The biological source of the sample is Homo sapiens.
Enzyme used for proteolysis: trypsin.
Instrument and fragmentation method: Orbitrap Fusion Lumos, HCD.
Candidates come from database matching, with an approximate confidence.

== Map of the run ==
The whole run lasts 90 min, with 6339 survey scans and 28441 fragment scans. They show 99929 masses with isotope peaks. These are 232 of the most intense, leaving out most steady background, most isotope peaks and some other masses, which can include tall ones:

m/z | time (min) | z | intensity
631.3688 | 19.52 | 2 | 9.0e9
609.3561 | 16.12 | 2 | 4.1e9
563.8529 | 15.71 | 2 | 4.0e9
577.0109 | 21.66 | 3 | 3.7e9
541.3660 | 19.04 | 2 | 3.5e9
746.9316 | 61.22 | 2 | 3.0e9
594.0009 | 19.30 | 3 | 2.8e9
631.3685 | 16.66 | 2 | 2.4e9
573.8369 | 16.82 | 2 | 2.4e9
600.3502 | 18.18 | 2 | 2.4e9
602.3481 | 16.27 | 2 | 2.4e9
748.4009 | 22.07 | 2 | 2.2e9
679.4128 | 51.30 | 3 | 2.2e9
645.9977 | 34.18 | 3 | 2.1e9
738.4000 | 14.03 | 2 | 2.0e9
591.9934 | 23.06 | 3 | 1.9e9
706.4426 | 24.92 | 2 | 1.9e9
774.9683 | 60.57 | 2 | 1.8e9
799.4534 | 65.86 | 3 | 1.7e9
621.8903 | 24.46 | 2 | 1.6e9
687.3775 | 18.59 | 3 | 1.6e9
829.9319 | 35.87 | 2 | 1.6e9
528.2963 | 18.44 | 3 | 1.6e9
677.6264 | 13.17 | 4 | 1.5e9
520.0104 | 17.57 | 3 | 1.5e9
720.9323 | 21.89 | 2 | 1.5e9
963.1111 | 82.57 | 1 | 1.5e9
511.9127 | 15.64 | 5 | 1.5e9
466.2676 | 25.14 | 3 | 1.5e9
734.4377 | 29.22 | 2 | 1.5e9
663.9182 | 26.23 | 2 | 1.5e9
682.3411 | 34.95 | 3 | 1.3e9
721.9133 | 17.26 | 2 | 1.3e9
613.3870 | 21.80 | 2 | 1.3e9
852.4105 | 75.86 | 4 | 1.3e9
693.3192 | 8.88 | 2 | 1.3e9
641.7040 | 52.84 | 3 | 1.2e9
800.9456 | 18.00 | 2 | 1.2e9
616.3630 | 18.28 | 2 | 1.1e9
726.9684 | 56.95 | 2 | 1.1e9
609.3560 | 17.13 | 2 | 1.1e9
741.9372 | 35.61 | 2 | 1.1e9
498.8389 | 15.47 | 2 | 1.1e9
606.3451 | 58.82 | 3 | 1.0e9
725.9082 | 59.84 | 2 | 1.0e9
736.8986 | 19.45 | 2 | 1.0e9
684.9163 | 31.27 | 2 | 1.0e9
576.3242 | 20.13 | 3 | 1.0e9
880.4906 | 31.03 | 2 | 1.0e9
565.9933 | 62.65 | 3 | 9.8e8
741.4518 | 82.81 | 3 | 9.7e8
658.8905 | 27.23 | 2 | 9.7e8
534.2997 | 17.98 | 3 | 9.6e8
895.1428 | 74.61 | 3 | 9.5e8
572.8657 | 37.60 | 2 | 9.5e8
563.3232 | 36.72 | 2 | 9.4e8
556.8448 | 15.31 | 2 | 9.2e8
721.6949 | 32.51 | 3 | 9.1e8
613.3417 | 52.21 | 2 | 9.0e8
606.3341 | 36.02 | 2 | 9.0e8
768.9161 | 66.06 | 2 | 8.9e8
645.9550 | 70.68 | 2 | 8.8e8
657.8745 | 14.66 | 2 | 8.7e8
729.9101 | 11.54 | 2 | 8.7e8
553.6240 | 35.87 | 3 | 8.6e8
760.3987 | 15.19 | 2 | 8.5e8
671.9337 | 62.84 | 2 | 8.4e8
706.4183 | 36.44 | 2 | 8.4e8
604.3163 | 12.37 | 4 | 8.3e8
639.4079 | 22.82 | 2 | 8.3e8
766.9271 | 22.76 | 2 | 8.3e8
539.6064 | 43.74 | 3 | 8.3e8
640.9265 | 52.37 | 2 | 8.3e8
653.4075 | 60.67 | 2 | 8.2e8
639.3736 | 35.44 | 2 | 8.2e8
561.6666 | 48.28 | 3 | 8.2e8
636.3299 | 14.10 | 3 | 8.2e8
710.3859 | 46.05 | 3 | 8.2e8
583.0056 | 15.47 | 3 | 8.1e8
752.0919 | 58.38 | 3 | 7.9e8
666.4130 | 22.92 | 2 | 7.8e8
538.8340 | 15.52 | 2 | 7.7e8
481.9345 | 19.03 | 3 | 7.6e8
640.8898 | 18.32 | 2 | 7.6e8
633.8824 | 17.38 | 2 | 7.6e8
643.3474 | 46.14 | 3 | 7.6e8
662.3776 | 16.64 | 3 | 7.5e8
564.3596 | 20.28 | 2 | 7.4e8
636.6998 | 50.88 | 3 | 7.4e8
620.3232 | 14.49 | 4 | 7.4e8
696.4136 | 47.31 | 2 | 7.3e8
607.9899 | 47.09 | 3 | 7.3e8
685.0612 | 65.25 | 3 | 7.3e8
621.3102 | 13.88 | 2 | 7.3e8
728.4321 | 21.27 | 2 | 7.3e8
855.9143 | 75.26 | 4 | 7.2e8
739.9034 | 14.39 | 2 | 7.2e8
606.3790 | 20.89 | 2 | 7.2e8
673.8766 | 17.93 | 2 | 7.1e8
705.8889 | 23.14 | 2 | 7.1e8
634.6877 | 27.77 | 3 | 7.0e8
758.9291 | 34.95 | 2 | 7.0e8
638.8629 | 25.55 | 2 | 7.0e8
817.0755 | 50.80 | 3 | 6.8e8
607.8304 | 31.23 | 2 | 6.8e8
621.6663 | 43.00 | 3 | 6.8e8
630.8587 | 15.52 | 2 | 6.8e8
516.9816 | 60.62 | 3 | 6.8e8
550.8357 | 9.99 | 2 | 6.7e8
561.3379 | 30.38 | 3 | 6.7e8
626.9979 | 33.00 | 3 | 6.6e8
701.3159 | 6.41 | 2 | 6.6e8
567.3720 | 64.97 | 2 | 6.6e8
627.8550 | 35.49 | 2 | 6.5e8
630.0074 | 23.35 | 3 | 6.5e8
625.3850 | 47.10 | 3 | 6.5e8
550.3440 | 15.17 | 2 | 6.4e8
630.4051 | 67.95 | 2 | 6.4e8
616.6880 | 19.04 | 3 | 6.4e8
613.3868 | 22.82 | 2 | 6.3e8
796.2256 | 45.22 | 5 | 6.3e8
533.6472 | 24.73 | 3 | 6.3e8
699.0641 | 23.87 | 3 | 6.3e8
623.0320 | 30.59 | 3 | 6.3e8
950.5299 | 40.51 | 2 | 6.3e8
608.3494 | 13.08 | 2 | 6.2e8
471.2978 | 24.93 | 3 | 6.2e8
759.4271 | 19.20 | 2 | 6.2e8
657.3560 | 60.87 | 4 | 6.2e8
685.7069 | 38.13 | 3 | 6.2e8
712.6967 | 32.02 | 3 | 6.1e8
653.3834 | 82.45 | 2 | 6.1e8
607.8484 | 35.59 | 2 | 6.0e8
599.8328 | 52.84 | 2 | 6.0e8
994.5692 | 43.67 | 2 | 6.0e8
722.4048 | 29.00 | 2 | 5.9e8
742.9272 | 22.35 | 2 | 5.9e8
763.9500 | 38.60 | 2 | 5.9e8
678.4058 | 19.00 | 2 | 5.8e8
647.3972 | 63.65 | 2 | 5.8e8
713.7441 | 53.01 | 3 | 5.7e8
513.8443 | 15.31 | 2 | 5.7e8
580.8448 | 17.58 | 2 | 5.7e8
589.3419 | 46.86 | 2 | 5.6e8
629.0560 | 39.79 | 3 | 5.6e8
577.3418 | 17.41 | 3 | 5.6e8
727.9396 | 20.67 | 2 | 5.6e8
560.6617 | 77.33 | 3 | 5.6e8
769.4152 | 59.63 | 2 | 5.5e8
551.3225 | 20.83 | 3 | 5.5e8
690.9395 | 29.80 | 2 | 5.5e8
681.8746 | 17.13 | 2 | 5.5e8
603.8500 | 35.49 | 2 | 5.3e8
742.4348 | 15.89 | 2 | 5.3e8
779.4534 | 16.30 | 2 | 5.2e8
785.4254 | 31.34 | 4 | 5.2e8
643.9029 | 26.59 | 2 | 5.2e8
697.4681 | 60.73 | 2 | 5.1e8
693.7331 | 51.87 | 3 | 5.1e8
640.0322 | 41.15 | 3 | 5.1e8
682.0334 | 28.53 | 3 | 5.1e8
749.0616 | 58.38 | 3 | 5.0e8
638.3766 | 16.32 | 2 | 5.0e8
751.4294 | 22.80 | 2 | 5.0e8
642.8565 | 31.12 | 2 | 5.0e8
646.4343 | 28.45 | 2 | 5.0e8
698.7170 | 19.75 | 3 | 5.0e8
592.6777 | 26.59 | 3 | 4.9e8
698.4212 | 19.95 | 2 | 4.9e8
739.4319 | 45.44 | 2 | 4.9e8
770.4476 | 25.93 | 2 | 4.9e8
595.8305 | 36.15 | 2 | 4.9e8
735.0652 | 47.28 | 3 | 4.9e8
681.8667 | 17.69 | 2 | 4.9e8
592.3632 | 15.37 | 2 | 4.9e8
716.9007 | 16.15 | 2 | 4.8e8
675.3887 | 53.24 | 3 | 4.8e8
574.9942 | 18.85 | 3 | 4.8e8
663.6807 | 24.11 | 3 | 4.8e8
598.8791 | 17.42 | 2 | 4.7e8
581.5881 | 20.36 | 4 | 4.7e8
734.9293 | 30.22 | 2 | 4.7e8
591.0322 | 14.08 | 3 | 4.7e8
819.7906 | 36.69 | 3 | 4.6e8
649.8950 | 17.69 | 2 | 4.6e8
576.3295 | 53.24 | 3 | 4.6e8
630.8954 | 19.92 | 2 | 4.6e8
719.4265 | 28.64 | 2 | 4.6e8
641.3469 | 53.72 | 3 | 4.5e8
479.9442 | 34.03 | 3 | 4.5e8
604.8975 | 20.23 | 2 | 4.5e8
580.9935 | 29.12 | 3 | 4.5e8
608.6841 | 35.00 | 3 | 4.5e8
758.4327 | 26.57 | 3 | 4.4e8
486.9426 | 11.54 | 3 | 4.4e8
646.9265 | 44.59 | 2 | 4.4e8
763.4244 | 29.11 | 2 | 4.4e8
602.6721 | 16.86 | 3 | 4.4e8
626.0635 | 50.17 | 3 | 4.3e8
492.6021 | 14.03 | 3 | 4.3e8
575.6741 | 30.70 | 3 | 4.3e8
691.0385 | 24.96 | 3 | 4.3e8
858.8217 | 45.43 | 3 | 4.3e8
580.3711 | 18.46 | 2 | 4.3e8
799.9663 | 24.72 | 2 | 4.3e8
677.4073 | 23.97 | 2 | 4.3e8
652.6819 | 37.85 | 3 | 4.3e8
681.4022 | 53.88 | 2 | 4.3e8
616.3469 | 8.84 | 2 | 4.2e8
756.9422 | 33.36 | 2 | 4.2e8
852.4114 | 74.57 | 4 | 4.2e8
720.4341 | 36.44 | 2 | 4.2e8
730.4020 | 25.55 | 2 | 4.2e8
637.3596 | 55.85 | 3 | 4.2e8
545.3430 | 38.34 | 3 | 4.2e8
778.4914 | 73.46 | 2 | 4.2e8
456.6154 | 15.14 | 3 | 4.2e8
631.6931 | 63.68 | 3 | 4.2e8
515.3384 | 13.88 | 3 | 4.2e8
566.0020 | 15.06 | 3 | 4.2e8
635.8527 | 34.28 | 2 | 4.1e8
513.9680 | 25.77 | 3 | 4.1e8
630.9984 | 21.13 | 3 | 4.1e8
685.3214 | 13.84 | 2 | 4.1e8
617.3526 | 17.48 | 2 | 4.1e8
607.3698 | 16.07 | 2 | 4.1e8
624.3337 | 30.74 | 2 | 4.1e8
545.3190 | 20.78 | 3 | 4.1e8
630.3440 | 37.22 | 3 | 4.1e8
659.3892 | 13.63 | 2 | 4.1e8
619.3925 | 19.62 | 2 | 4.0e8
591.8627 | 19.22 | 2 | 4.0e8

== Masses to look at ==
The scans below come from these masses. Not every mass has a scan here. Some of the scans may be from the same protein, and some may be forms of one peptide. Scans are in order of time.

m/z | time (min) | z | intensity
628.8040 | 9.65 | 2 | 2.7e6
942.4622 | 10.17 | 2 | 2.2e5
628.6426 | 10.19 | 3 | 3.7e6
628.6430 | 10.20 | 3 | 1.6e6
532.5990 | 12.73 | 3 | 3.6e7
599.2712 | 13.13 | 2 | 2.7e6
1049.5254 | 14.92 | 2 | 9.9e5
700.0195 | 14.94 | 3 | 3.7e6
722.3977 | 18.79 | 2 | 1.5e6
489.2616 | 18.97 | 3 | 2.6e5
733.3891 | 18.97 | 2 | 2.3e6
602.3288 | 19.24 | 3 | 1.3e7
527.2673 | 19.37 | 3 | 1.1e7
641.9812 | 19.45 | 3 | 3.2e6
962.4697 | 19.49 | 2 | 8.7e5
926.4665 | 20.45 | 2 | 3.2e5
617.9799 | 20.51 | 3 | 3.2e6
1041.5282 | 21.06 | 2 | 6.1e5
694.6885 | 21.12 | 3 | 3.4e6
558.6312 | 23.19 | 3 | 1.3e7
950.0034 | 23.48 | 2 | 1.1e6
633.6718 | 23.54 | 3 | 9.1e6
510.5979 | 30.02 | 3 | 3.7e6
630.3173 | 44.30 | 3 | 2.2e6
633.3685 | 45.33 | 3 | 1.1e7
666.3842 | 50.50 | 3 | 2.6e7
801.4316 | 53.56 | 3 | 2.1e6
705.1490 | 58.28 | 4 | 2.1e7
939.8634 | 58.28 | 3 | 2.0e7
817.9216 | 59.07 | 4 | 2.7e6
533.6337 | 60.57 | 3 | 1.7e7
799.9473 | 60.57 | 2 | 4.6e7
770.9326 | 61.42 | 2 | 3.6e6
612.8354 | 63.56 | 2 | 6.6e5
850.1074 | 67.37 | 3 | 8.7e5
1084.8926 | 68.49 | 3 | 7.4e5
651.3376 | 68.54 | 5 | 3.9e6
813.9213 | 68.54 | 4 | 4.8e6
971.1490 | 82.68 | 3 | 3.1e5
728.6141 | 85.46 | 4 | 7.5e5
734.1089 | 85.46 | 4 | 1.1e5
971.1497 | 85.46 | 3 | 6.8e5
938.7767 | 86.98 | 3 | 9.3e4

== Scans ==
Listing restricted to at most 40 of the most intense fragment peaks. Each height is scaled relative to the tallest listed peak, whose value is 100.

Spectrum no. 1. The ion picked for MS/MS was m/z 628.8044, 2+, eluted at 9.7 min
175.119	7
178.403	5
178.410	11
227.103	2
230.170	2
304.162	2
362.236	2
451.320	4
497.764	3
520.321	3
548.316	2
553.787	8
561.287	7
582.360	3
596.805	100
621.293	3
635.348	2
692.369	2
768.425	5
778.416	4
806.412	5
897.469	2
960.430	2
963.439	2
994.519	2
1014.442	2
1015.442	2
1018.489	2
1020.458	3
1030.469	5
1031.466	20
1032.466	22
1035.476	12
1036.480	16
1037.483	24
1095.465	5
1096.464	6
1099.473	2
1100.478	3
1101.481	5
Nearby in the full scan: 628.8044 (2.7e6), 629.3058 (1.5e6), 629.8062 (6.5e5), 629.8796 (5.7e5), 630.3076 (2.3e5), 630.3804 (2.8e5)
Call: (tmtpro)-GWSGNM(ox)ER
Match confidence: 90%
Protein: Endoplasmin (HSP90B1, P14625) (or a close relative)
Peak identities:
596.805  prec-CH4SO 2+
175.119  y1
806.412  b5
778.416  a5
520.321  a2
635.348  b3
304.162  y2
548.316  b2
362.236  b1
692.369  b4
1018.489  b7-CH4SO

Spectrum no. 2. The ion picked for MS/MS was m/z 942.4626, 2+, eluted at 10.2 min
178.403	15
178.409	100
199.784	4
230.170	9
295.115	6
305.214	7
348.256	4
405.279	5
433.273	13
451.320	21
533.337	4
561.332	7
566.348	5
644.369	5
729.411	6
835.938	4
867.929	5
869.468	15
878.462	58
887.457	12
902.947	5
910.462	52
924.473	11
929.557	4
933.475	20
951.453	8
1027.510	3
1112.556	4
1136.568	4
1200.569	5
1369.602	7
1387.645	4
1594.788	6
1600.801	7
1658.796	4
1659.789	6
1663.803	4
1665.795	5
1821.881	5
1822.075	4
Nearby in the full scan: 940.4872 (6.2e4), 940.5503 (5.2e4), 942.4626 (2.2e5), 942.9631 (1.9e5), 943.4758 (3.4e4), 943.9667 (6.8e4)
Call: (tmtpro)-QQM(ox)GADGM(ox)YDK(tmtpro)
Match confidence: 99%
Protein: Paired box protein Pax-6 (PAX6, P26367)
Peak identities:
910.462  prec-CH4SO 2+
451.320  y1
933.475  y5
869.468  y5-CH4SO
433.273  b1
887.457  b6-CH4SO
951.453  b6
561.332  b2
1369.602  b10-CH4SO
305.214  intact tag
729.411  y3
566.348  y2
405.279  a1
644.369  b3-CH4SO
1112.556  y8-CH4SO
533.337  a2
1387.645  y10-CH4SO

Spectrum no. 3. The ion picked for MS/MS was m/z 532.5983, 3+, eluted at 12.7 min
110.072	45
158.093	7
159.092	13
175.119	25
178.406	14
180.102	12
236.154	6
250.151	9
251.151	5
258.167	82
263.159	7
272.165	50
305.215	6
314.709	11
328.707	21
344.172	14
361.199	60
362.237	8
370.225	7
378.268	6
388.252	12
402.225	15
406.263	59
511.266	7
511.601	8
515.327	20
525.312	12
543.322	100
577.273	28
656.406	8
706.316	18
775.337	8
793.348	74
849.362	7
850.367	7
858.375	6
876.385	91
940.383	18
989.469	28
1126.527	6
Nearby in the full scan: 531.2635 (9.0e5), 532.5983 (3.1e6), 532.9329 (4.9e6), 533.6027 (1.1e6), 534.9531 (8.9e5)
Call: (tmtpro)-THLM(ox)SESEWR
Match confidence: 99%
Protein: Cyclin-dependent kinases regulatory subunit 1 (CKS1B, P61024)
Peak identities:
543.322  b2
876.385  y7-CH4SO
793.348  y6
361.199  y2
406.263  b1
272.165  b2 2+
110.072  imm H
577.273  y4
989.469  y8-CH4SO
175.119  y1
328.707  b3 2+
515.327  a2
706.316  y5
940.383  y7
402.225  b4 2+
344.172  y2-NH3
159.092  imm W
525.312  b2-H2O
775.337  y6-H2O
511.601  prec-CH4SO 3+ iso1
656.406  b3
511.266  prec-CH4SO 3+
263.159  b2-H2O 2+
158.093  y1-NH3
1126.527  y9-CH4SO
378.268  a1
305.215  intact tag
251.151  internal-HL

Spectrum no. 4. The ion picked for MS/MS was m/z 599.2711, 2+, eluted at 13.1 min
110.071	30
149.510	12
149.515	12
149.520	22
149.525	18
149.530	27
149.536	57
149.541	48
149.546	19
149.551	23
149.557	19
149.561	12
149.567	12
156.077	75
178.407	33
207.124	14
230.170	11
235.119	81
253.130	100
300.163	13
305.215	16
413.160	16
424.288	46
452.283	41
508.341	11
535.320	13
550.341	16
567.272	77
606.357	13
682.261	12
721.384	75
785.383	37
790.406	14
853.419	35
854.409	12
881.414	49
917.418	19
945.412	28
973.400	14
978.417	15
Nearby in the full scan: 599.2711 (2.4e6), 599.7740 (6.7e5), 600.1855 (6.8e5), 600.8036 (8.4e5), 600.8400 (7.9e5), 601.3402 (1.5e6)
Call: (tmtpro)-FM(ox)ADC(cam)PH
Match confidence: 98%
Protein: Ras-related protein Rab-14 (RAB14, P61106)
Peak identities:
253.130  y2
235.119  y2-H2O
567.272  prec-CH4SO 2+
156.077  y1
721.384  b4-CH4SO
881.414  b5-CH4SO
424.288  a1
452.283  b1
785.383  b4
110.071  imm H
945.412  b5
917.418  a5
413.160  y3
305.215  intact tag
535.320  b2-CH4SO
606.357  b3-CH4SO
682.261  y6-CH4SO

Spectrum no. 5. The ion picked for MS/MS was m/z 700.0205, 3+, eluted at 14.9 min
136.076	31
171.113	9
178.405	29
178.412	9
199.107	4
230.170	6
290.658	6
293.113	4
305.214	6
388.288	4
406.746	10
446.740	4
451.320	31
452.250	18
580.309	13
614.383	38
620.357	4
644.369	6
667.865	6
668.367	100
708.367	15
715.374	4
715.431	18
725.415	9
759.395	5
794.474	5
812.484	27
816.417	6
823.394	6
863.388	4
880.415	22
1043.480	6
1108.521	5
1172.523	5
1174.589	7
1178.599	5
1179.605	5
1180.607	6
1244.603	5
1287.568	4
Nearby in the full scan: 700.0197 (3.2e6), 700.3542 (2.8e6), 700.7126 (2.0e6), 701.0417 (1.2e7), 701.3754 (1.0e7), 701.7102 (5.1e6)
Call: (tmtpro)-M(ox)QQN(deam)GYENPTYK(tmtpro)
Match confidence: 99%
Protein: Amyloid-beta precursor protein (APP, P05067)
Peak identities:
614.383  y2
451.320  y1
136.076  imm Y
812.484  y4
880.415  b5
452.250  b1
715.431  y3
708.367  b3
580.309  b2
406.746  y4 2+
171.113  internal-PT-CO
816.417  b5-CH4SO
305.214  intact tag
823.394  b4
644.369  b3-CH4SO
1043.480  b6
759.395  b4-CH4SO
794.474  y4-H2O
1172.523  b7
1108.521  b7-CH4SO
863.388  b5-NH3
199.107  internal-PT
293.113  internal-YE

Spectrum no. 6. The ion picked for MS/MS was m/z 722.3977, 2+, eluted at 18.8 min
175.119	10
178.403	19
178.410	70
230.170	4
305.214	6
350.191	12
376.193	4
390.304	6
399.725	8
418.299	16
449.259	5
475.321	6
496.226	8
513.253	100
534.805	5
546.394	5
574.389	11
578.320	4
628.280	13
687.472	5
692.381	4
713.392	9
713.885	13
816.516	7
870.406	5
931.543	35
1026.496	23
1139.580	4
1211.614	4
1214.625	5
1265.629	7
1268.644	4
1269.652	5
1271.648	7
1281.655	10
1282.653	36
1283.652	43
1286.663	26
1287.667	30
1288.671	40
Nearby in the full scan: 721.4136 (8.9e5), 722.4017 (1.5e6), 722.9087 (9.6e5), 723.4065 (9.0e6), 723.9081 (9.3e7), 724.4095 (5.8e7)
Call: (tmtpro)-LGVIEDHSNR
Match confidence: 99%
Protein: Endoplasmin (HSP90B1, P14625) (or a close relative)
Peak identities:
513.253  y4
931.543  b6
1026.496  y9
418.299  b1
713.885  prec-NH3 2+
628.280  y5
574.389  b3
175.119  y1
713.392  prec-H2O 2+
496.226  y4-NH3
816.516  b5
390.304  a1
475.321  b2
305.214  intact tag
870.406  y7
534.805  b7 2+
687.472  b4
546.394  a3
376.193  y3
578.320  b8 2+

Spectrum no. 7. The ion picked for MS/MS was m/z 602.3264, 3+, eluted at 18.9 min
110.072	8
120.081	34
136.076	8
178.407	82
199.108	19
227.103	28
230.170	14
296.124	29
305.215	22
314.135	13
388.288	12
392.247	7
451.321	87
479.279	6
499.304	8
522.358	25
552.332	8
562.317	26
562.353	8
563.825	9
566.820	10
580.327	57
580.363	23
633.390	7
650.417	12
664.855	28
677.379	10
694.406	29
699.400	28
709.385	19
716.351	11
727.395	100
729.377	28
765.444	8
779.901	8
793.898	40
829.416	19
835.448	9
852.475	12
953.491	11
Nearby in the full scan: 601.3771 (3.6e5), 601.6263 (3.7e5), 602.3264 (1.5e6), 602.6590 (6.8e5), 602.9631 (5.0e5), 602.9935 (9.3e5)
Call: (tmtpro)-SSTFPESANEK(tmtpro)
Match confidence: 99%
Protein: Coiled-coil domain-containing protein 186 (CCDC186, Q7Z3E2)
Peak identities:
727.395  b4
451.321  y1
580.327  b3
120.081  imm F
694.406  y3
296.124  internal-PES-H2O
699.400  a4
227.103  internal-PE
562.317  b3-H2O
580.363  y2
305.215  intact tag
199.108  internal-PE-CO
709.385  b4-H2O
314.135  internal-PES
852.475  y5
953.491  b6
677.379  y3-NH3
835.448  y5-NH3
562.353  y2-H2O
765.444  y4
552.332  a3
392.247  b1
479.279  b2

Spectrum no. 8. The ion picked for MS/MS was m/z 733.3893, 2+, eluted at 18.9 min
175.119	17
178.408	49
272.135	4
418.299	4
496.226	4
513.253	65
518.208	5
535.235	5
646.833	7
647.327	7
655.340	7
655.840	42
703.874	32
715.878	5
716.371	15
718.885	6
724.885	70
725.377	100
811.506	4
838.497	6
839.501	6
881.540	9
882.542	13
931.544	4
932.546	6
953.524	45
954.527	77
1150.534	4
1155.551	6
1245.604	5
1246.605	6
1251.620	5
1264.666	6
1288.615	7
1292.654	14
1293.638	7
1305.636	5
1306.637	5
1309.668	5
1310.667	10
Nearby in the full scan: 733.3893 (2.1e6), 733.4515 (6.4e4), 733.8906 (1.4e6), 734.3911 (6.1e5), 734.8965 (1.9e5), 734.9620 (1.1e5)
Compared with scan 6, the neutral mass is about 21.98 Da heavier. Recurring here: that scan's b1, y1 and y4. Moved by the same mass: scan 6's b5 to 838.497, b6 to 953.524.
Call: (tmtpro)-LGVIEDHSNR with a sodium ion in place of a proton (+21.982 Da) (unlocalised)
Match confidence: 90%
Protein: Endoplasmin (HSP90B1, P14625) (or a close relative)
Peak identities:
513.253  y4
953.524  b6
175.119  y1
839.501  b5 iso1
838.497  b5
272.135  y2-NH3
418.299  b1

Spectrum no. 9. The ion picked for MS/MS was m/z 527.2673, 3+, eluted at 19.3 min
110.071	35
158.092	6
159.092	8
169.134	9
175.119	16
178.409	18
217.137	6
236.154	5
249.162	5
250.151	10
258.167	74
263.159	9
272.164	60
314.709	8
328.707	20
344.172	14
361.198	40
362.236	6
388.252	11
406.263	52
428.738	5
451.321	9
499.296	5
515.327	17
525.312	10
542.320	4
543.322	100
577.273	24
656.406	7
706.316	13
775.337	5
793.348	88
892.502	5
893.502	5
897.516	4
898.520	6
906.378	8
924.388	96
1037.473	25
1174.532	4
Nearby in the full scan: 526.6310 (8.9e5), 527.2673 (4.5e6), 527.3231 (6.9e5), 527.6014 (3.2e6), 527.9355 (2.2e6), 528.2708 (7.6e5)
Against scan 3, the neutral mass is about 15.99 Da lighter. The peaks in common include scan 3's b2 2+, b3, b3 2+, y1, y2, y4, y5 and y6. Moved by the same mass: scan 3's y7 to 924.388.
Call: (tmtpro)-THLMSESEWR
Match confidence: 99%
Protein: Cyclin-dependent kinases regulatory subunit 1 (CKS1B, P61024)
Peak identities:
543.322  b2
924.388  y7
793.348  y6
272.164  b2 2+
406.263  b1
361.198  y2
110.071  imm H
1037.473  y8
577.273  y4
328.707  b3 2+
515.327  a2
175.119  y1
344.172  y2-NH3
706.316  y5
525.312  b2-H2O
263.159  b2-H2O 2+
159.092  imm W
906.378  y7-H2O
656.406  b3
158.092  y1-NH3
775.337  y6-H2O
428.738  b5-H2O 2+
1174.532  y9

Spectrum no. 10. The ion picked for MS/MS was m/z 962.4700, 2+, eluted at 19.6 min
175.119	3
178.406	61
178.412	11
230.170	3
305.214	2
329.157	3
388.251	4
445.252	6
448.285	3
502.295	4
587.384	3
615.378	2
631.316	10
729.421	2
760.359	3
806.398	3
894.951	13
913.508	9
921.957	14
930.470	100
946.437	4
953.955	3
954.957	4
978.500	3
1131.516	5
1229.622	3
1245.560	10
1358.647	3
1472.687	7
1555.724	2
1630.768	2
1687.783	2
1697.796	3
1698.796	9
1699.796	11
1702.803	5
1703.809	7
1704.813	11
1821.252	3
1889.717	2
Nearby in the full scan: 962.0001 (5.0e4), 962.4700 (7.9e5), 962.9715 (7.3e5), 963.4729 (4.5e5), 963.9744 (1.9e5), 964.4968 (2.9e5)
Call: (tmtpro)-M(ox)NINGQWEGEVNGR
Match confidence: 99%
Protein: Crk-like protein (CRKL, P46109)
Peak identities:
930.470  prec-CH4SO 2+
631.316  y6
1245.560  y11
1472.687  y13
445.252  y4
1131.516  y10
502.295  b2-CH4SO
946.437  y8
1229.622  b8-CH4SO
175.119  y1
1358.647  y12
760.359  y7
953.955  prec-NH3 2+
978.500  b6
329.157  y3-NH3
729.421  b4-CH4SO
615.378  b3-CH4SO
305.214  intact tag

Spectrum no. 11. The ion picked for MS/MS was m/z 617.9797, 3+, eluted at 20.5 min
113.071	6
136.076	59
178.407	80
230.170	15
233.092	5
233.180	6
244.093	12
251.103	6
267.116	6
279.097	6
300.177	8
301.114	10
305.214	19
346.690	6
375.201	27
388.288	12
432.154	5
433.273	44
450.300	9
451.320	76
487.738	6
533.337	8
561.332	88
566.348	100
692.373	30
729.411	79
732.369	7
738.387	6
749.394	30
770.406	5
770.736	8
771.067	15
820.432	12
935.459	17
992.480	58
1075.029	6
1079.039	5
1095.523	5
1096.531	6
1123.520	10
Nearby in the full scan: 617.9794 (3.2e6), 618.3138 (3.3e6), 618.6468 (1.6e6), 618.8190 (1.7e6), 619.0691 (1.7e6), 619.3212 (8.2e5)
Against scan 2, the neutral mass is about 31.99 Da lighter. Shared peaks include that scan's b1, b2, y1, y2 and y3.
Call: (tmtpro)-QQMGADGMYDK(tmtpro)
Match confidence: 99%
Protein: Paired box protein Pax-6 (PAX6, P26367)
Peak identities:
566.348  y2
561.332  b2
729.411  y3
451.320  y1
136.076  imm Y
992.480  b7
433.273  b1
749.394  b4
692.373  b3
305.214  intact tag
935.459  b6
244.093  internal-GAD
820.432  b5
1123.520  b8
301.114  internal-GADG
533.337  a2
732.369  b4-NH3
1096.531  a8 iso1
251.103  internal-YD-CO
279.097  internal-YD
1095.523  a8

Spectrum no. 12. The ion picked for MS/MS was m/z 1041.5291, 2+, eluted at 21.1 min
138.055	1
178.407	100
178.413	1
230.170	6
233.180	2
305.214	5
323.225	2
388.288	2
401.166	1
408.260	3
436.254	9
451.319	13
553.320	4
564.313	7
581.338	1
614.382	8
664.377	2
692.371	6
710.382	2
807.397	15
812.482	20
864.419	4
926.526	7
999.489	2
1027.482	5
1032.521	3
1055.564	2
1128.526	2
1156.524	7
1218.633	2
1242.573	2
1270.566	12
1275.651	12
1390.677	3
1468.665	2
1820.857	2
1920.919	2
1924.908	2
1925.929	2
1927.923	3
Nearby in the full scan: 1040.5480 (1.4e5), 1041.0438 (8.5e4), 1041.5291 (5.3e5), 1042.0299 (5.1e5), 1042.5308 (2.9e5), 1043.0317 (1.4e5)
Compared with scan 5, the neutral mass is about 16.00 Da lighter. The peaks in common include scan 5's y1, y2 and y4. Shifted by that mass: scan 5's b1 to 436.254, b2 to 564.313, b3 to 692.371, b4 to 807.397, b5 to 864.419.
Call: (tmtpro)-MQQN(deam)GYENPTYK(tmtpro)
Match confidence: 99%
Protein: Amyloid-beta precursor protein (APP, P05067)
Peak identities:
812.482  y4
807.397  b4
451.319  y1
1270.566  b8
1275.651  y8
436.254  b1
614.382  y2
926.526  y5
1156.524  b7
564.313  b2
692.371  b3
1027.482  b6
305.214  intact tag
864.419  b5
1032.521  prec-H2O 2+
1390.677  y9
408.260  a1
1242.573  a8
1055.564  y6
1218.633  y7
664.377  a3
1468.665  b10
999.489  a6
1128.526  a7

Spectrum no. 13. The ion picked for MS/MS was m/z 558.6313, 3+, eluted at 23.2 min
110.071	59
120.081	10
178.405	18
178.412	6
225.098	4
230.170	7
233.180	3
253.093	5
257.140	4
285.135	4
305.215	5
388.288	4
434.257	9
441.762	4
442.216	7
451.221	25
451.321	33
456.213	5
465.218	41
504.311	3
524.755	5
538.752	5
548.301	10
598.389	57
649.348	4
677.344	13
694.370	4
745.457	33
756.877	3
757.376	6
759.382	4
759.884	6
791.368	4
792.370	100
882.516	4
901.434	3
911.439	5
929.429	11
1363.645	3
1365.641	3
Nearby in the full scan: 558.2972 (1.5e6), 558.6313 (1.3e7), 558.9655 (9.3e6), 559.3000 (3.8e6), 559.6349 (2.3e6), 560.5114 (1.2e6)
Call: (tmtpro)-ENEDHFFK(tmtpro)
Match confidence: 99%
Protein: Protein FAM118A (FAM118A, Q9NWS6)
Peak identities:
792.370  b4
110.071  imm H
598.389  y2
465.218  b5 2+
451.321  y1
745.457  y3
677.344  b3
929.429  b5
120.081  imm F
548.301  b2
434.257  b1
305.215  intact tag
538.752  b6 2+
456.213  b5-H2O 2+
253.093  internal-DH
441.762  y4 2+
285.135  internal-HF
225.098  internal-DH-CO
882.516  y4
649.348  a3
257.140  internal-HF-CO
901.434  a5

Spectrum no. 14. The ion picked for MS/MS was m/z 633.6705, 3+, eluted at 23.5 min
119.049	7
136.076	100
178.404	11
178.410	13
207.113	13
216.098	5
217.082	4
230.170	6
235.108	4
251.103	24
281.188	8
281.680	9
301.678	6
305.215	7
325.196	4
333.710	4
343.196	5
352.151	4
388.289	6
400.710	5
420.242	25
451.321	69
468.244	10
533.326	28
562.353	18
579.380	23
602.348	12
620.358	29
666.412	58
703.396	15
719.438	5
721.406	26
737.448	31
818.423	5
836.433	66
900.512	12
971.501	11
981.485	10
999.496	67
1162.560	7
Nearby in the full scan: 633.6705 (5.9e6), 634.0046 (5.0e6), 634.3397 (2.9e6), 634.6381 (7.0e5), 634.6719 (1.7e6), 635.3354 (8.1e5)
Call: (tmtpro)-DISTN(deam)YYASQK(tmtpro)
Match confidence: 99%
Protein: Endoplasmin (HSP90B1, P14625)
Peak identities:
136.076  imm Y
451.321  y1
999.496  b6
836.433  b5
666.412  y3
737.448  y4
620.358  b3
533.326  b2
721.406  b4
420.242  b1
579.380  y2
562.353  y2-NH3
703.396  b4-H2O
207.113  internal-YA-CO
900.512  y5
602.348  b3-H2O
971.501  a6
981.485  b6-H2O
281.680  y2-NH3 2+
305.215  intact tag
1162.560  b7
818.423  b5-H2O
719.438  y4-H2O
216.098  internal-SQ
217.082  internal-TN(deam)
235.108  internal-YA
325.196  y3-NH3 2+
333.710  y3 2+

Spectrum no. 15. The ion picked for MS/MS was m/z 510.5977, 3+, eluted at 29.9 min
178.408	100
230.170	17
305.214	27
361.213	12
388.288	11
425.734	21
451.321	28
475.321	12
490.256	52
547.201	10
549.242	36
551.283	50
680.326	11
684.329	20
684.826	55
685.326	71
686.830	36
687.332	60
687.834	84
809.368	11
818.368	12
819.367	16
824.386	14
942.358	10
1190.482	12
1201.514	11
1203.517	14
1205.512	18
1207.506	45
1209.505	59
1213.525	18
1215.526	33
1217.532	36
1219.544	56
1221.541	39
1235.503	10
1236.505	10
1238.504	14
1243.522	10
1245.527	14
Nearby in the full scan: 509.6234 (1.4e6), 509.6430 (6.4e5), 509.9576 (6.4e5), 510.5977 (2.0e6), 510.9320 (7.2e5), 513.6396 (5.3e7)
Call: no peptide assigned

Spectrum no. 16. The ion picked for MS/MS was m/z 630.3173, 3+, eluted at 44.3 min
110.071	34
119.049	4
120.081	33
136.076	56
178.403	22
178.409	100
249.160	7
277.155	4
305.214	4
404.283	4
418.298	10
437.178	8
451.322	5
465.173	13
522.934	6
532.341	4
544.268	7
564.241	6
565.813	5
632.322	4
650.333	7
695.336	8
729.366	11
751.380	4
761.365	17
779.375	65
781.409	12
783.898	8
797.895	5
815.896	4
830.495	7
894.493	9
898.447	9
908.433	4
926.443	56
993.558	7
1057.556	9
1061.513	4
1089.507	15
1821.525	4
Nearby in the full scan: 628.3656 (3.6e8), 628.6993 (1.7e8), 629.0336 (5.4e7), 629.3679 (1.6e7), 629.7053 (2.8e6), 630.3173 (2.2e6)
Call: (tmtpro)-LM(ox)SELYHPDDHVL
Match confidence: 99%
Protein: Translation initiation factor eIF2B subunit beta (EIF2B2, P49770)
Peak identities:
136.076  imm Y
110.071  imm H
761.365  b10 2+
465.173  internal-HPDD
781.409  b4
418.298  b1
1057.556  b6
894.493  b5
695.336  y6
830.495  b5-CH4SO
993.558  b6-CH4SO
564.241  internal-PDDHV
305.214  intact tag

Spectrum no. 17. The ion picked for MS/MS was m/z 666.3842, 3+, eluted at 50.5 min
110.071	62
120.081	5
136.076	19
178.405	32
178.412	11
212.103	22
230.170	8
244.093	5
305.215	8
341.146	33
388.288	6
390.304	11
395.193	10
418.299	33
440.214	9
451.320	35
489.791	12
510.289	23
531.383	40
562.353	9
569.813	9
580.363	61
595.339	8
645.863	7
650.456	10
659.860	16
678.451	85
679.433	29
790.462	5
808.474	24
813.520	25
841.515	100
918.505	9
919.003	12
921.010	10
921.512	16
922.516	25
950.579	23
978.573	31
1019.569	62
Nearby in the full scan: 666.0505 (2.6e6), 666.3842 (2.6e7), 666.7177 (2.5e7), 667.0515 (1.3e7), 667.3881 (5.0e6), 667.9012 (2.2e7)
Call: (tmtpro)-ILFYHPNEVEK(tmtpro)
Match confidence: 99%
Protein: Vacuolar fusion protein CCZ1 homolog (CCZ1, P86791)
Peak identities:
841.515  b4
678.451  b3
1019.569  y6
110.071  imm H
580.363  y2
531.383  b2
451.320  y1
341.146  internal-PNE
418.299  b1
978.573  b5
679.433  y3
813.520  a4
922.516  y5
808.474  y4
510.289  y6 2+
950.579  a5
212.103  internal-PN
136.076  imm Y
659.860  b8 2+
489.791  b5 2+
390.304  a1
650.456  a3
562.353  y2-H2O
440.214  internal-PNEV
569.813  y7-H2O 2+
305.215  intact tag
595.339  b7 2+
120.081  imm F
790.462  y4-H2O
244.093  internal-NE

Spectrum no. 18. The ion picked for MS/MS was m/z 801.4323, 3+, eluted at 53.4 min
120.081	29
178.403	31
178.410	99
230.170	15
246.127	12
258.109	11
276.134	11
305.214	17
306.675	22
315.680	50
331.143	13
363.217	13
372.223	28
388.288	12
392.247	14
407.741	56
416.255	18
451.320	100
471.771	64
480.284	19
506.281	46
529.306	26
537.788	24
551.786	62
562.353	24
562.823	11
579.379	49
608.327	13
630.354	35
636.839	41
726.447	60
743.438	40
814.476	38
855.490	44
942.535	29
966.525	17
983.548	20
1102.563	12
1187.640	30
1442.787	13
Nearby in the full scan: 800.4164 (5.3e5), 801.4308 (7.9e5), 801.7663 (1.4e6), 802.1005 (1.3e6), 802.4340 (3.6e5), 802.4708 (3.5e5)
Call: (tmtpro)-SHTLAQC(cam)LGFQEFQK(tmtpro)
Match confidence: 99%
Protein: Spectrin beta chain, erythrocytic (SPTB, P11277)
Peak identities:
451.320  y1
471.771  b6 2+
551.786  b7 2+
726.447  y3
407.741  b5 2+
315.680  b3 2+
579.379  y2
855.490  y4
636.839  b9 2+
743.438  b4
814.476  b5
630.354  b3
1187.640  y7
942.535  b6
120.081  imm F
372.223  b4 2+
529.306  b2
562.353  y2-NH3
306.675  b3-H2O 2+
983.548  y5
305.214  intact tag
966.525  y5-NH3
392.247  b1
608.327  b8 2+
363.217  b4-H2O 2+
331.143  internal-C(cam)LG
1102.563  b7
276.134  internal-FQ
258.109  internal-QE

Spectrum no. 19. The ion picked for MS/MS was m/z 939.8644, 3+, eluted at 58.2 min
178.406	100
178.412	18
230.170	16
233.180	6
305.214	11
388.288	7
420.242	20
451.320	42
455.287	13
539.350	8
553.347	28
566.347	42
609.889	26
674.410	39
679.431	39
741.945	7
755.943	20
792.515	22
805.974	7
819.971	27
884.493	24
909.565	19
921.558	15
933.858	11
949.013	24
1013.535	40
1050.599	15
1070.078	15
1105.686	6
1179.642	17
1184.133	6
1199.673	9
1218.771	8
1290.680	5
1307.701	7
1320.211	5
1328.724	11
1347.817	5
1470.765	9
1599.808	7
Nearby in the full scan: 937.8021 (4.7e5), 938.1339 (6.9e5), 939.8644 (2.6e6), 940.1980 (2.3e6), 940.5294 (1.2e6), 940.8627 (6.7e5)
Call: (tmtpro)-DGK(tmtpro)PVIEYQEEELLDK(tmtpro)
Match confidence: 99%
Protein: Vacuolar fusion protein CCZ1 homolog (CCZ1, P86791)
Peak identities:
566.347  y2
451.320  y1
1013.535  b12 2+
679.431  y3
674.410  b7 2+
553.347  b5 2+
819.971  b9 2+
609.889  b6 2+
949.013  b11 2+
884.493  b10 2+
792.515  y4
420.242  b1
755.943  b8 2+
909.565  b3
1179.642  y7
1070.078  b13 2+
1050.599  y6
921.558  y5
455.287  b3 2+
305.214  intact tag
933.858  prec-H2O 3+
1199.673  y15 2+
1470.765  y9
1218.771  b6
1599.808  y10
1307.701  y8
1184.133  b15 2+
1105.686  b5
1347.817  b7
1290.680  y8-NH3

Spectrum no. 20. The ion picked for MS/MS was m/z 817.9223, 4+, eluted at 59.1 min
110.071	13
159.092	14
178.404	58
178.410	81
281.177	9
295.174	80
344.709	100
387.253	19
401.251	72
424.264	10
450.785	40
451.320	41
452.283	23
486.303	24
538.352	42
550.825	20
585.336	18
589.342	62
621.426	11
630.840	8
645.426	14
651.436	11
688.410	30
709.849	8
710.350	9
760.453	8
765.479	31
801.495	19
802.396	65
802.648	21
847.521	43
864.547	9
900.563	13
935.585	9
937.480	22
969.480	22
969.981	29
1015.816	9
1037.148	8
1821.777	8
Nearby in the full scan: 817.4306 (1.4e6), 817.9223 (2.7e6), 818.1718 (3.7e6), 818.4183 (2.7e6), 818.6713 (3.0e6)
Call: (tmtpro)-FHVIVAEC(cam)APFC(cam)QGHEM(ox)AVNLSK(tmtpro)
Match confidence: 99%
Protein: Translation initiation factor eIF2B subunit beta (EIF2B2, P49770)
Peak identities:
344.709  b3 2+
295.174  b2 2+
401.251  b4 2+
589.342  b2
847.521  y5-NH3
538.352  y2
451.320  y1
450.785  b5 2+
765.479  y4
688.410  b3
969.981  y14 2+ iso1
486.303  b6 2+
452.283  b1
969.480  y14 2+
937.480  y14-CH4SO 2+
550.825  b7 2+
801.495  b4
900.563  b5
110.071  imm H
651.436  y3
424.264  y5-NH3 2+
935.585  y6
864.547  y5
630.840  b8 2+

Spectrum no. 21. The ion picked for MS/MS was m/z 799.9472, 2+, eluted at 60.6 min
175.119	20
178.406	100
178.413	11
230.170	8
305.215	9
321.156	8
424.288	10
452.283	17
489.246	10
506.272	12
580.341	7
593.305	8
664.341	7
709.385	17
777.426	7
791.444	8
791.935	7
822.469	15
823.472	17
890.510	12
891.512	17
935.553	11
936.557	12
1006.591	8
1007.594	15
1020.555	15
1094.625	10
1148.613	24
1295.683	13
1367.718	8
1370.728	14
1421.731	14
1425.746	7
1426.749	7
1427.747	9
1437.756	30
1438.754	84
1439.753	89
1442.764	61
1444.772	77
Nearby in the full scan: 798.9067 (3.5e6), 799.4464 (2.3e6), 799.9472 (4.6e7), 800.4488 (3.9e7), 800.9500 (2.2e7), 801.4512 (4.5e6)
Call: (tmtpro)-FQELLASPAYR
Match confidence: 99%
Protein: Ribosome biogenesis protein SLX9 homolog (SLX9, Q9NSI2)
Peak identities:
175.119  y1
452.283  b1
709.385  b3
822.469  b4
506.272  y4
890.510  y8
936.557  b5 iso1
935.553  b5
489.246  y4-NH3
424.288  a1
305.215  intact tag
593.305  y5
1006.591  b6
321.156  y2-NH3
664.341  y6
777.426  y7
580.341  b2

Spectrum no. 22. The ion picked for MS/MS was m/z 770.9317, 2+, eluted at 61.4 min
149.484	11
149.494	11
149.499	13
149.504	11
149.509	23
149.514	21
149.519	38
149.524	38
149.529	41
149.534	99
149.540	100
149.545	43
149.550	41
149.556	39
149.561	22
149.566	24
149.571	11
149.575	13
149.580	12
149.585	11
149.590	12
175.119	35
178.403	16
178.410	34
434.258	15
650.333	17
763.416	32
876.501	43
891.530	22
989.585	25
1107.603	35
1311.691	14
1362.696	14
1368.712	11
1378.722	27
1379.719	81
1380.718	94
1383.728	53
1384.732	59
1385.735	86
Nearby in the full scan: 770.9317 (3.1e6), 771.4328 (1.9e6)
Call: (tmtpro)-ESELLLFTER
Match confidence: 99%
Protein: Coiled-coil domain-containing protein 186 (CCDC186, Q7Z3E2)
Peak identities:
876.501  b5
1107.603  y9
175.119  y1
763.416  b4
989.585  b6
891.530  y7
650.333  b3
434.258  b1

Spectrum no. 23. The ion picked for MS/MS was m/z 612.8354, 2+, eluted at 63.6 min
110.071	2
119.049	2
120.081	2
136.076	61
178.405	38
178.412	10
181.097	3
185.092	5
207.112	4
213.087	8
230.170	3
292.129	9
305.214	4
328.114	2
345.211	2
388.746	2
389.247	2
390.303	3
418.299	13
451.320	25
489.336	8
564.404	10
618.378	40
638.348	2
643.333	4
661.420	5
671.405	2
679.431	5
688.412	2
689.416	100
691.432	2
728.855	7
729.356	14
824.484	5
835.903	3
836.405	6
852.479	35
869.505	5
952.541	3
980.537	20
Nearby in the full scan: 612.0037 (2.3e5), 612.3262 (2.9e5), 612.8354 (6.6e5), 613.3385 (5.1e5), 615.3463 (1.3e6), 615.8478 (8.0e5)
Call: unknown

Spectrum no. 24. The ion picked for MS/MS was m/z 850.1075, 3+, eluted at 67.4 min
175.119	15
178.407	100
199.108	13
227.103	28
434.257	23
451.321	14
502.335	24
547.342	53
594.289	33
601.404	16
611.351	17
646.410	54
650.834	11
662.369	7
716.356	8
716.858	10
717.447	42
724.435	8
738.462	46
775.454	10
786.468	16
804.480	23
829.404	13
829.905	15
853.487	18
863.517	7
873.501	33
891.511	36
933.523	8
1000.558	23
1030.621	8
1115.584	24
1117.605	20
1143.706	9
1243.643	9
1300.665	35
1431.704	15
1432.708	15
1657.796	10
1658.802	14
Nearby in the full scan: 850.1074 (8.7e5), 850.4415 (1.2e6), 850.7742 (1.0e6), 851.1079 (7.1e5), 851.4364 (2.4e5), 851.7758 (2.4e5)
Call: (tmtpro)-ELVASSPEMGQDFDHVTLLR
Match confidence: 99%
Protein: Spectrin beta chain, erythrocytic (SPTB, P11277)
Peak identities:
646.410  b3
547.342  b2
738.462  y6
717.447  b4
891.511  b6
1300.665  y11
873.501  b6-H2O
227.103  internal-PE
1115.584  y9
502.335  y4
434.257  b1
804.480  b5
1000.558  y8
1117.605  b8
853.487  y7
601.404  y5
786.468  b5-H2O
829.905  y14 2+ iso1
1432.708  y12 iso1
1431.704  y12
175.119  y1
1658.802  y14 iso1
199.108  internal-PE-CO
829.404  y14 2+
650.834  y11 2+
716.858  y12 2+ iso1
1657.796  y14
1243.643  y10
716.356  y12 2+
863.517  a6

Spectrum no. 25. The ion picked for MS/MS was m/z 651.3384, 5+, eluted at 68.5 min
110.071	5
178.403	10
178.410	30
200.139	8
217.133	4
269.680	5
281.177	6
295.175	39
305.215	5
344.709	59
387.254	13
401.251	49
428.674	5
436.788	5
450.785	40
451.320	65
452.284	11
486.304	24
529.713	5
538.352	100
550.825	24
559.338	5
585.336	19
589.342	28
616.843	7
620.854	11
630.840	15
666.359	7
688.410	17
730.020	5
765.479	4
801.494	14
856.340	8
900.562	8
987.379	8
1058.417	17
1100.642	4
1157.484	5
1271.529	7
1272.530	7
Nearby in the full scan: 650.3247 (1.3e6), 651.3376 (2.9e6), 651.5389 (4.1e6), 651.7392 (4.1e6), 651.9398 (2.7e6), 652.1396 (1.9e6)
Relative to scan 20, the neutral mass is about 16.00 Da lighter. Recurring here: that scan's b5, b5 2+, b6 2+, b7 2+, b8 2+, y1, y2 and y4.
Call: (tmtpro)-FHVIVAEC(cam)APFC(cam)QGHEMAVNLSK(tmtpro)
Match confidence: 99%
Protein: Translation initiation factor eIF2B subunit beta (EIF2B2, P49770)
Peak identities:
538.352  y2
451.320  y1
344.709  b3 2+
401.251  b4 2+
450.785  b5 2+
295.175  b2 2+
589.342  b2
486.304  b6 2+
550.825  b7 2+
688.410  b3
630.840  b8 2+
801.494  b4
452.284  b1
900.562  b5
666.359  b9 2+
110.071  imm H
305.215  intact tag
269.680  y2 2+
765.479  y4
1100.642  b7

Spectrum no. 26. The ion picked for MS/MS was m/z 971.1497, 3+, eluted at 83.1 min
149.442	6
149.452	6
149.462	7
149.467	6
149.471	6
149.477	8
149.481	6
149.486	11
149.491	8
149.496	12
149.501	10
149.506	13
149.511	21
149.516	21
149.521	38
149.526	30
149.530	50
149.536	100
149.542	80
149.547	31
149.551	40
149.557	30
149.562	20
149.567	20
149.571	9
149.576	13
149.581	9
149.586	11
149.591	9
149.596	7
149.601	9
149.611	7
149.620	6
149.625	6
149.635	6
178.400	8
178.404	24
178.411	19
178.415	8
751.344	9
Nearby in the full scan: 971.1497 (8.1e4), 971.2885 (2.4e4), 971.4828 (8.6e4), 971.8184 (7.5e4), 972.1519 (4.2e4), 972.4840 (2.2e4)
Call: (tmtpro)-ESDDPM(ox)AYIHFTAEGEVTFK(tmtpro)
Match confidence: 60%
Protein: Endoplasmin (HSP90B1, P14625), if the peptide is right
Peak identities:
751.344  b4

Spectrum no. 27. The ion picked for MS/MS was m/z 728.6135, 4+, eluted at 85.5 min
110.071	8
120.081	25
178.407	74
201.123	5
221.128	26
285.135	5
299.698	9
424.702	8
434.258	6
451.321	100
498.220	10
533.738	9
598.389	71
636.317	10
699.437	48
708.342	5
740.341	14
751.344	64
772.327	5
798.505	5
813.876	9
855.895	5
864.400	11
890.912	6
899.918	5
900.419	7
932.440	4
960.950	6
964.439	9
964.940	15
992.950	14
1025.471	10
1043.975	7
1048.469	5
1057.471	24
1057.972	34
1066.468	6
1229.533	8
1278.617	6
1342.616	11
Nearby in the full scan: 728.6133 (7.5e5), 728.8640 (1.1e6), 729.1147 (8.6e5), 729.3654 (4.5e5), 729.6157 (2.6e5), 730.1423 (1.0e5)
Call: (tmtpro)-ESDDPM(ox)AYIHFTAEGEVTFK(tmtpro)
Match confidence: 99%
Protein: Endoplasmin (HSP90B1, P14625)
Peak identities:
451.321  y1
598.389  y2
751.344  b4
699.437  y3
1057.972  b16 2+ iso1
120.081  imm F
1057.471  b16 2+
964.940  b14 2+ iso1
992.950  b15 2+
740.341  b10 2+
1342.616  b9
864.400  b12 2+
636.317  b3
813.876  b11 2+
299.698  y2 2+
964.439  b14 2+
110.071  imm H
1229.533  b8
900.419  b13 2+ iso1
434.258  b1
1066.468  b7
1278.617  b9-CH4SO
890.912  b13-H2O 2+
201.123  internal-VT
899.918  b13 2+
798.505  y4
285.135  internal-HF

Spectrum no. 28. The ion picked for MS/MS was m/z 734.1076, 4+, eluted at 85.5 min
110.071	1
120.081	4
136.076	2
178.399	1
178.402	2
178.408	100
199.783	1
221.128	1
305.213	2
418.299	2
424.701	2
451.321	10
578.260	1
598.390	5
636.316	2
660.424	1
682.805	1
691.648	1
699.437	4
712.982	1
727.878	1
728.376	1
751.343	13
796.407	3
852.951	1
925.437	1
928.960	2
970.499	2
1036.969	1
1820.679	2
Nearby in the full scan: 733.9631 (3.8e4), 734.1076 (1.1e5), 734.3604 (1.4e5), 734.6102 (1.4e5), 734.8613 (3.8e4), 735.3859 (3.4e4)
Call: (tmtpro)-ESDDPM(ox)AYIHFTAEGEVTFK(tmtpro) and a sodium ion in place of a proton (+21.982 Da), position not fixed by the fragments
Match confidence: 40%
Protein: Endoplasmin (HSP90B1, P14625), if the peptide is right
Peak identities:
751.343  b4
451.321  y1
598.390  y2
120.081  imm F
699.437  y3
796.407  y11 2+
136.076  imm Y
636.316  b3
305.213  intact tag
728.376  y10 2+ iso1
852.951  y12 2+
110.071  imm H
727.878  y10 2+

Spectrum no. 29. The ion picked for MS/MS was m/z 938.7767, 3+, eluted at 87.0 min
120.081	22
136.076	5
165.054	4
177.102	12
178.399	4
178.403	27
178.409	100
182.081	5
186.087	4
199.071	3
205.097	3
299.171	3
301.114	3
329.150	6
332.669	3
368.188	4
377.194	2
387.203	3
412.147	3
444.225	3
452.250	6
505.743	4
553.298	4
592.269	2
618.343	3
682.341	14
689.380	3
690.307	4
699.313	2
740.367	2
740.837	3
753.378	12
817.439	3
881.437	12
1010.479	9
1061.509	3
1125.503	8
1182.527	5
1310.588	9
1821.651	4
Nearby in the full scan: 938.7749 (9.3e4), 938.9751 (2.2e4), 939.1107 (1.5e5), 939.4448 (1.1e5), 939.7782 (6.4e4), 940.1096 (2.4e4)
Call: (tmtpro)-M(ox)TEAQEDGQSTSELIGQFGVGFY
Match confidence: 99%
Protein: Endoplasmin (HSP90B1, P14625)
Peak identities:
120.081  imm F
682.341  b3
753.378  b4
881.437  b5
1010.479  b6
1310.588  b9
1125.503  b7
329.150  y2
452.250  b1
1182.527  b8
136.076  imm Y
182.081  y1
553.298  b2
689.380  b4-CH4SO
301.114  internal-DGQ
299.171  internal-IGQ
1061.509  b7-CH4SO
817.439  b5-CH4SO
618.343  b3-CH4SO

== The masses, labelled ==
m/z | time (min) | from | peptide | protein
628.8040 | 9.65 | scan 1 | (tmtpro)-GWSGNM(ox)ER | HSP90B1 (or a close relative)
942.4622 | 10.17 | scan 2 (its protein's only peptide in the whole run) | (tmtpro)-QQM(ox)GADGM(ox)YDK(tmtpro) | PAX6 (rests on one peptide)
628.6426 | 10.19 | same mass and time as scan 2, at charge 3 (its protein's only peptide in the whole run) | (tmtpro)-QQM(ox)GADGM(ox)YDK(tmtpro) | PAX6 (rests on one peptide)
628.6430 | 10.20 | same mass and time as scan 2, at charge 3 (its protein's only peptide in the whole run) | (tmtpro)-QQM(ox)GADGM(ox)YDK(tmtpro) | PAX6 (rests on one peptide)
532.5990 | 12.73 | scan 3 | (tmtpro)-THLM(ox)SESEWR | CKS1B
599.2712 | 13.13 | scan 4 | (tmtpro)-FM(ox)ADC(cam)PH | RAB14
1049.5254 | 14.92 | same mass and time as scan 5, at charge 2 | (tmtpro)-M(ox)QQN(deam)GYENPTYK(tmtpro) | APP
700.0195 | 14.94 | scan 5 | (tmtpro)-M(ox)QQN(deam)GYENPTYK(tmtpro) | APP
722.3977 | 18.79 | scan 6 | (tmtpro)-LGVIEDHSNR | HSP90B1 (or a close relative)
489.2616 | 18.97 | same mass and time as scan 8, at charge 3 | (tmtpro)-LGVIEDHSNR plus a sodium ion in place of a proton (+21.982 Da), site not determined | HSP90B1 (or a close relative)
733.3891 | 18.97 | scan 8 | (tmtpro)-LGVIEDHSNR and a sodium ion in place of a proton (+21.982 Da), position not fixed by the fragments | HSP90B1 (or a close relative)
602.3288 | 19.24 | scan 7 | (tmtpro)-SSTFPESANEK(tmtpro) | CCDC186
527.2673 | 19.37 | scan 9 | (tmtpro)-THLMSESEWR | CKS1B
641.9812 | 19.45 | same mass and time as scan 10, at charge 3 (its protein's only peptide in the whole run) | (tmtpro)-M(ox)NINGQWEGEVNGR | CRKL (rests on one peptide)
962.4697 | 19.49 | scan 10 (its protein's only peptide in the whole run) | (tmtpro)-M(ox)NINGQWEGEVNGR | CRKL (rests on one peptide)
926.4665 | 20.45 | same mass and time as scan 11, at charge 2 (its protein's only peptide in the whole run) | (tmtpro)-QQMGADGMYDK(tmtpro) | PAX6 (rests on one peptide)
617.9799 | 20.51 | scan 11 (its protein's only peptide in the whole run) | (tmtpro)-QQMGADGMYDK(tmtpro) | PAX6 (rests on one peptide)
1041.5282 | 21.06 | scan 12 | (tmtpro)-MQQN(deam)GYENPTYK(tmtpro) | APP
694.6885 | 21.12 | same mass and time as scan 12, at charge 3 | (tmtpro)-MQQN(deam)GYENPTYK(tmtpro) | APP
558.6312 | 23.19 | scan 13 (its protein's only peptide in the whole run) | (tmtpro)-ENEDHFFK(tmtpro) | FAM118A (rests on one peptide)
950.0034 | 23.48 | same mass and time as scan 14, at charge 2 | (tmtpro)-DISTN(deam)YYASQK(tmtpro) | HSP90B1
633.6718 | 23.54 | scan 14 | (tmtpro)-DISTN(deam)YYASQK(tmtpro) | HSP90B1
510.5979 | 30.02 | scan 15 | unassigned | -
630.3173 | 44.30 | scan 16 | (tmtpro)-LM(ox)SELYHPDDHVL | EIF2B2
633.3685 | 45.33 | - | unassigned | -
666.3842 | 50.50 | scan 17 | (tmtpro)-ILFYHPNEVEK(tmtpro) | CCZ1
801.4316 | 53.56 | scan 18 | (tmtpro)-SHTLAQC(cam)LGFQEFQK(tmtpro) | SPTB
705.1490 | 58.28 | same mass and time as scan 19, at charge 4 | (tmtpro)-DGK(tmtpro)PVIEYQEEELLDK(tmtpro) | CCZ1
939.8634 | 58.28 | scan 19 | (tmtpro)-DGK(tmtpro)PVIEYQEEELLDK(tmtpro) | CCZ1
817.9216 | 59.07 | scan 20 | (tmtpro)-FHVIVAEC(cam)APFC(cam)QGHEM(ox)AVNLSK(tmtpro) | EIF2B2
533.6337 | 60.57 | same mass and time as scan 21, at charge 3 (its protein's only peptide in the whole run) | (tmtpro)-FQELLASPAYR | SLX9 (rests on one peptide)
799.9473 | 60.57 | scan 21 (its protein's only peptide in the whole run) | (tmtpro)-FQELLASPAYR | SLX9 (rests on one peptide)
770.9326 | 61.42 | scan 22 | (tmtpro)-ESELLLFTER | CCDC186
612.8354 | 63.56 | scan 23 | unassigned | -
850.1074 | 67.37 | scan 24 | (tmtpro)-ELVASSPEMGQDFDHVTLLR | SPTB
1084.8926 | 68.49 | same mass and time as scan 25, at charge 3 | (tmtpro)-FHVIVAEC(cam)APFC(cam)QGHEMAVNLSK(tmtpro) | EIF2B2
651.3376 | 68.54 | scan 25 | (tmtpro)-FHVIVAEC(cam)APFC(cam)QGHEMAVNLSK(tmtpro) | EIF2B2
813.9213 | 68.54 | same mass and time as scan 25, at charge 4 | (tmtpro)-FHVIVAEC(cam)APFC(cam)QGHEMAVNLSK(tmtpro) | EIF2B2
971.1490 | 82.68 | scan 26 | (tmtpro)-ESDDPM(ox)AYIHFTAEGEVTFK(tmtpro) (uncertain) | HSP90B1, if the peptide is right
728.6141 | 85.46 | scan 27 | (tmtpro)-ESDDPM(ox)AYIHFTAEGEVTFK(tmtpro) | HSP90B1
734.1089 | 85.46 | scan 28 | (tmtpro)-ESDDPM(ox)AYIHFTAEGEVTFK(tmtpro) + a sodium ion in place of a proton (+21.982 Da) (site open) (only a guess) | HSP90B1, if the peptide is right
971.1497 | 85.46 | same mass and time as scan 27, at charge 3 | (tmtpro)-ESDDPM(ox)AYIHFTAEGEVTFK(tmtpro) | HSP90B1
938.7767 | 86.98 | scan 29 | (tmtpro)-M(ox)TEAQEDGQSTSELIGQFGVGFY | HSP90B1

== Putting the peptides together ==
- Scans 1, 6, 8, 14, 27 and 29: 5 peptides of Endoplasmin (HSP90B1, P14625). These scans cover residues 178-200, 365-384, 494-503, 653-660 and 672-682 of its 803 residues. 2 of the peptides could also come from a close relative. Scans 26 and 28 may belong here too.
- Scans 7 and 22: 2 peptides of Coiled-coil domain-containing protein 186 (CCDC186, Q7Z3E2). These scans cover residues 124-134 and 585-594 of its 898 residues.
- Scans 16, 20 and 25: 2 peptides of Translation initiation factor eIF2B subunit beta (EIF2B2, P49770). These scans cover residues 187-209 and 339-351 of its 351 residues.
- Scans 17 and 19: 2 peptides of Vacuolar fusion protein CCZ1 homolog (CCZ1, P86791). These scans cover residues 45-55 and 117-132 of its 482 residues.
- Scans 18 and 24: 2 peptides of Spectrin beta chain, erythrocytic (SPTB, P11277). These scans cover residues 1161-1175 and 1710-1729 of its 2137 residues.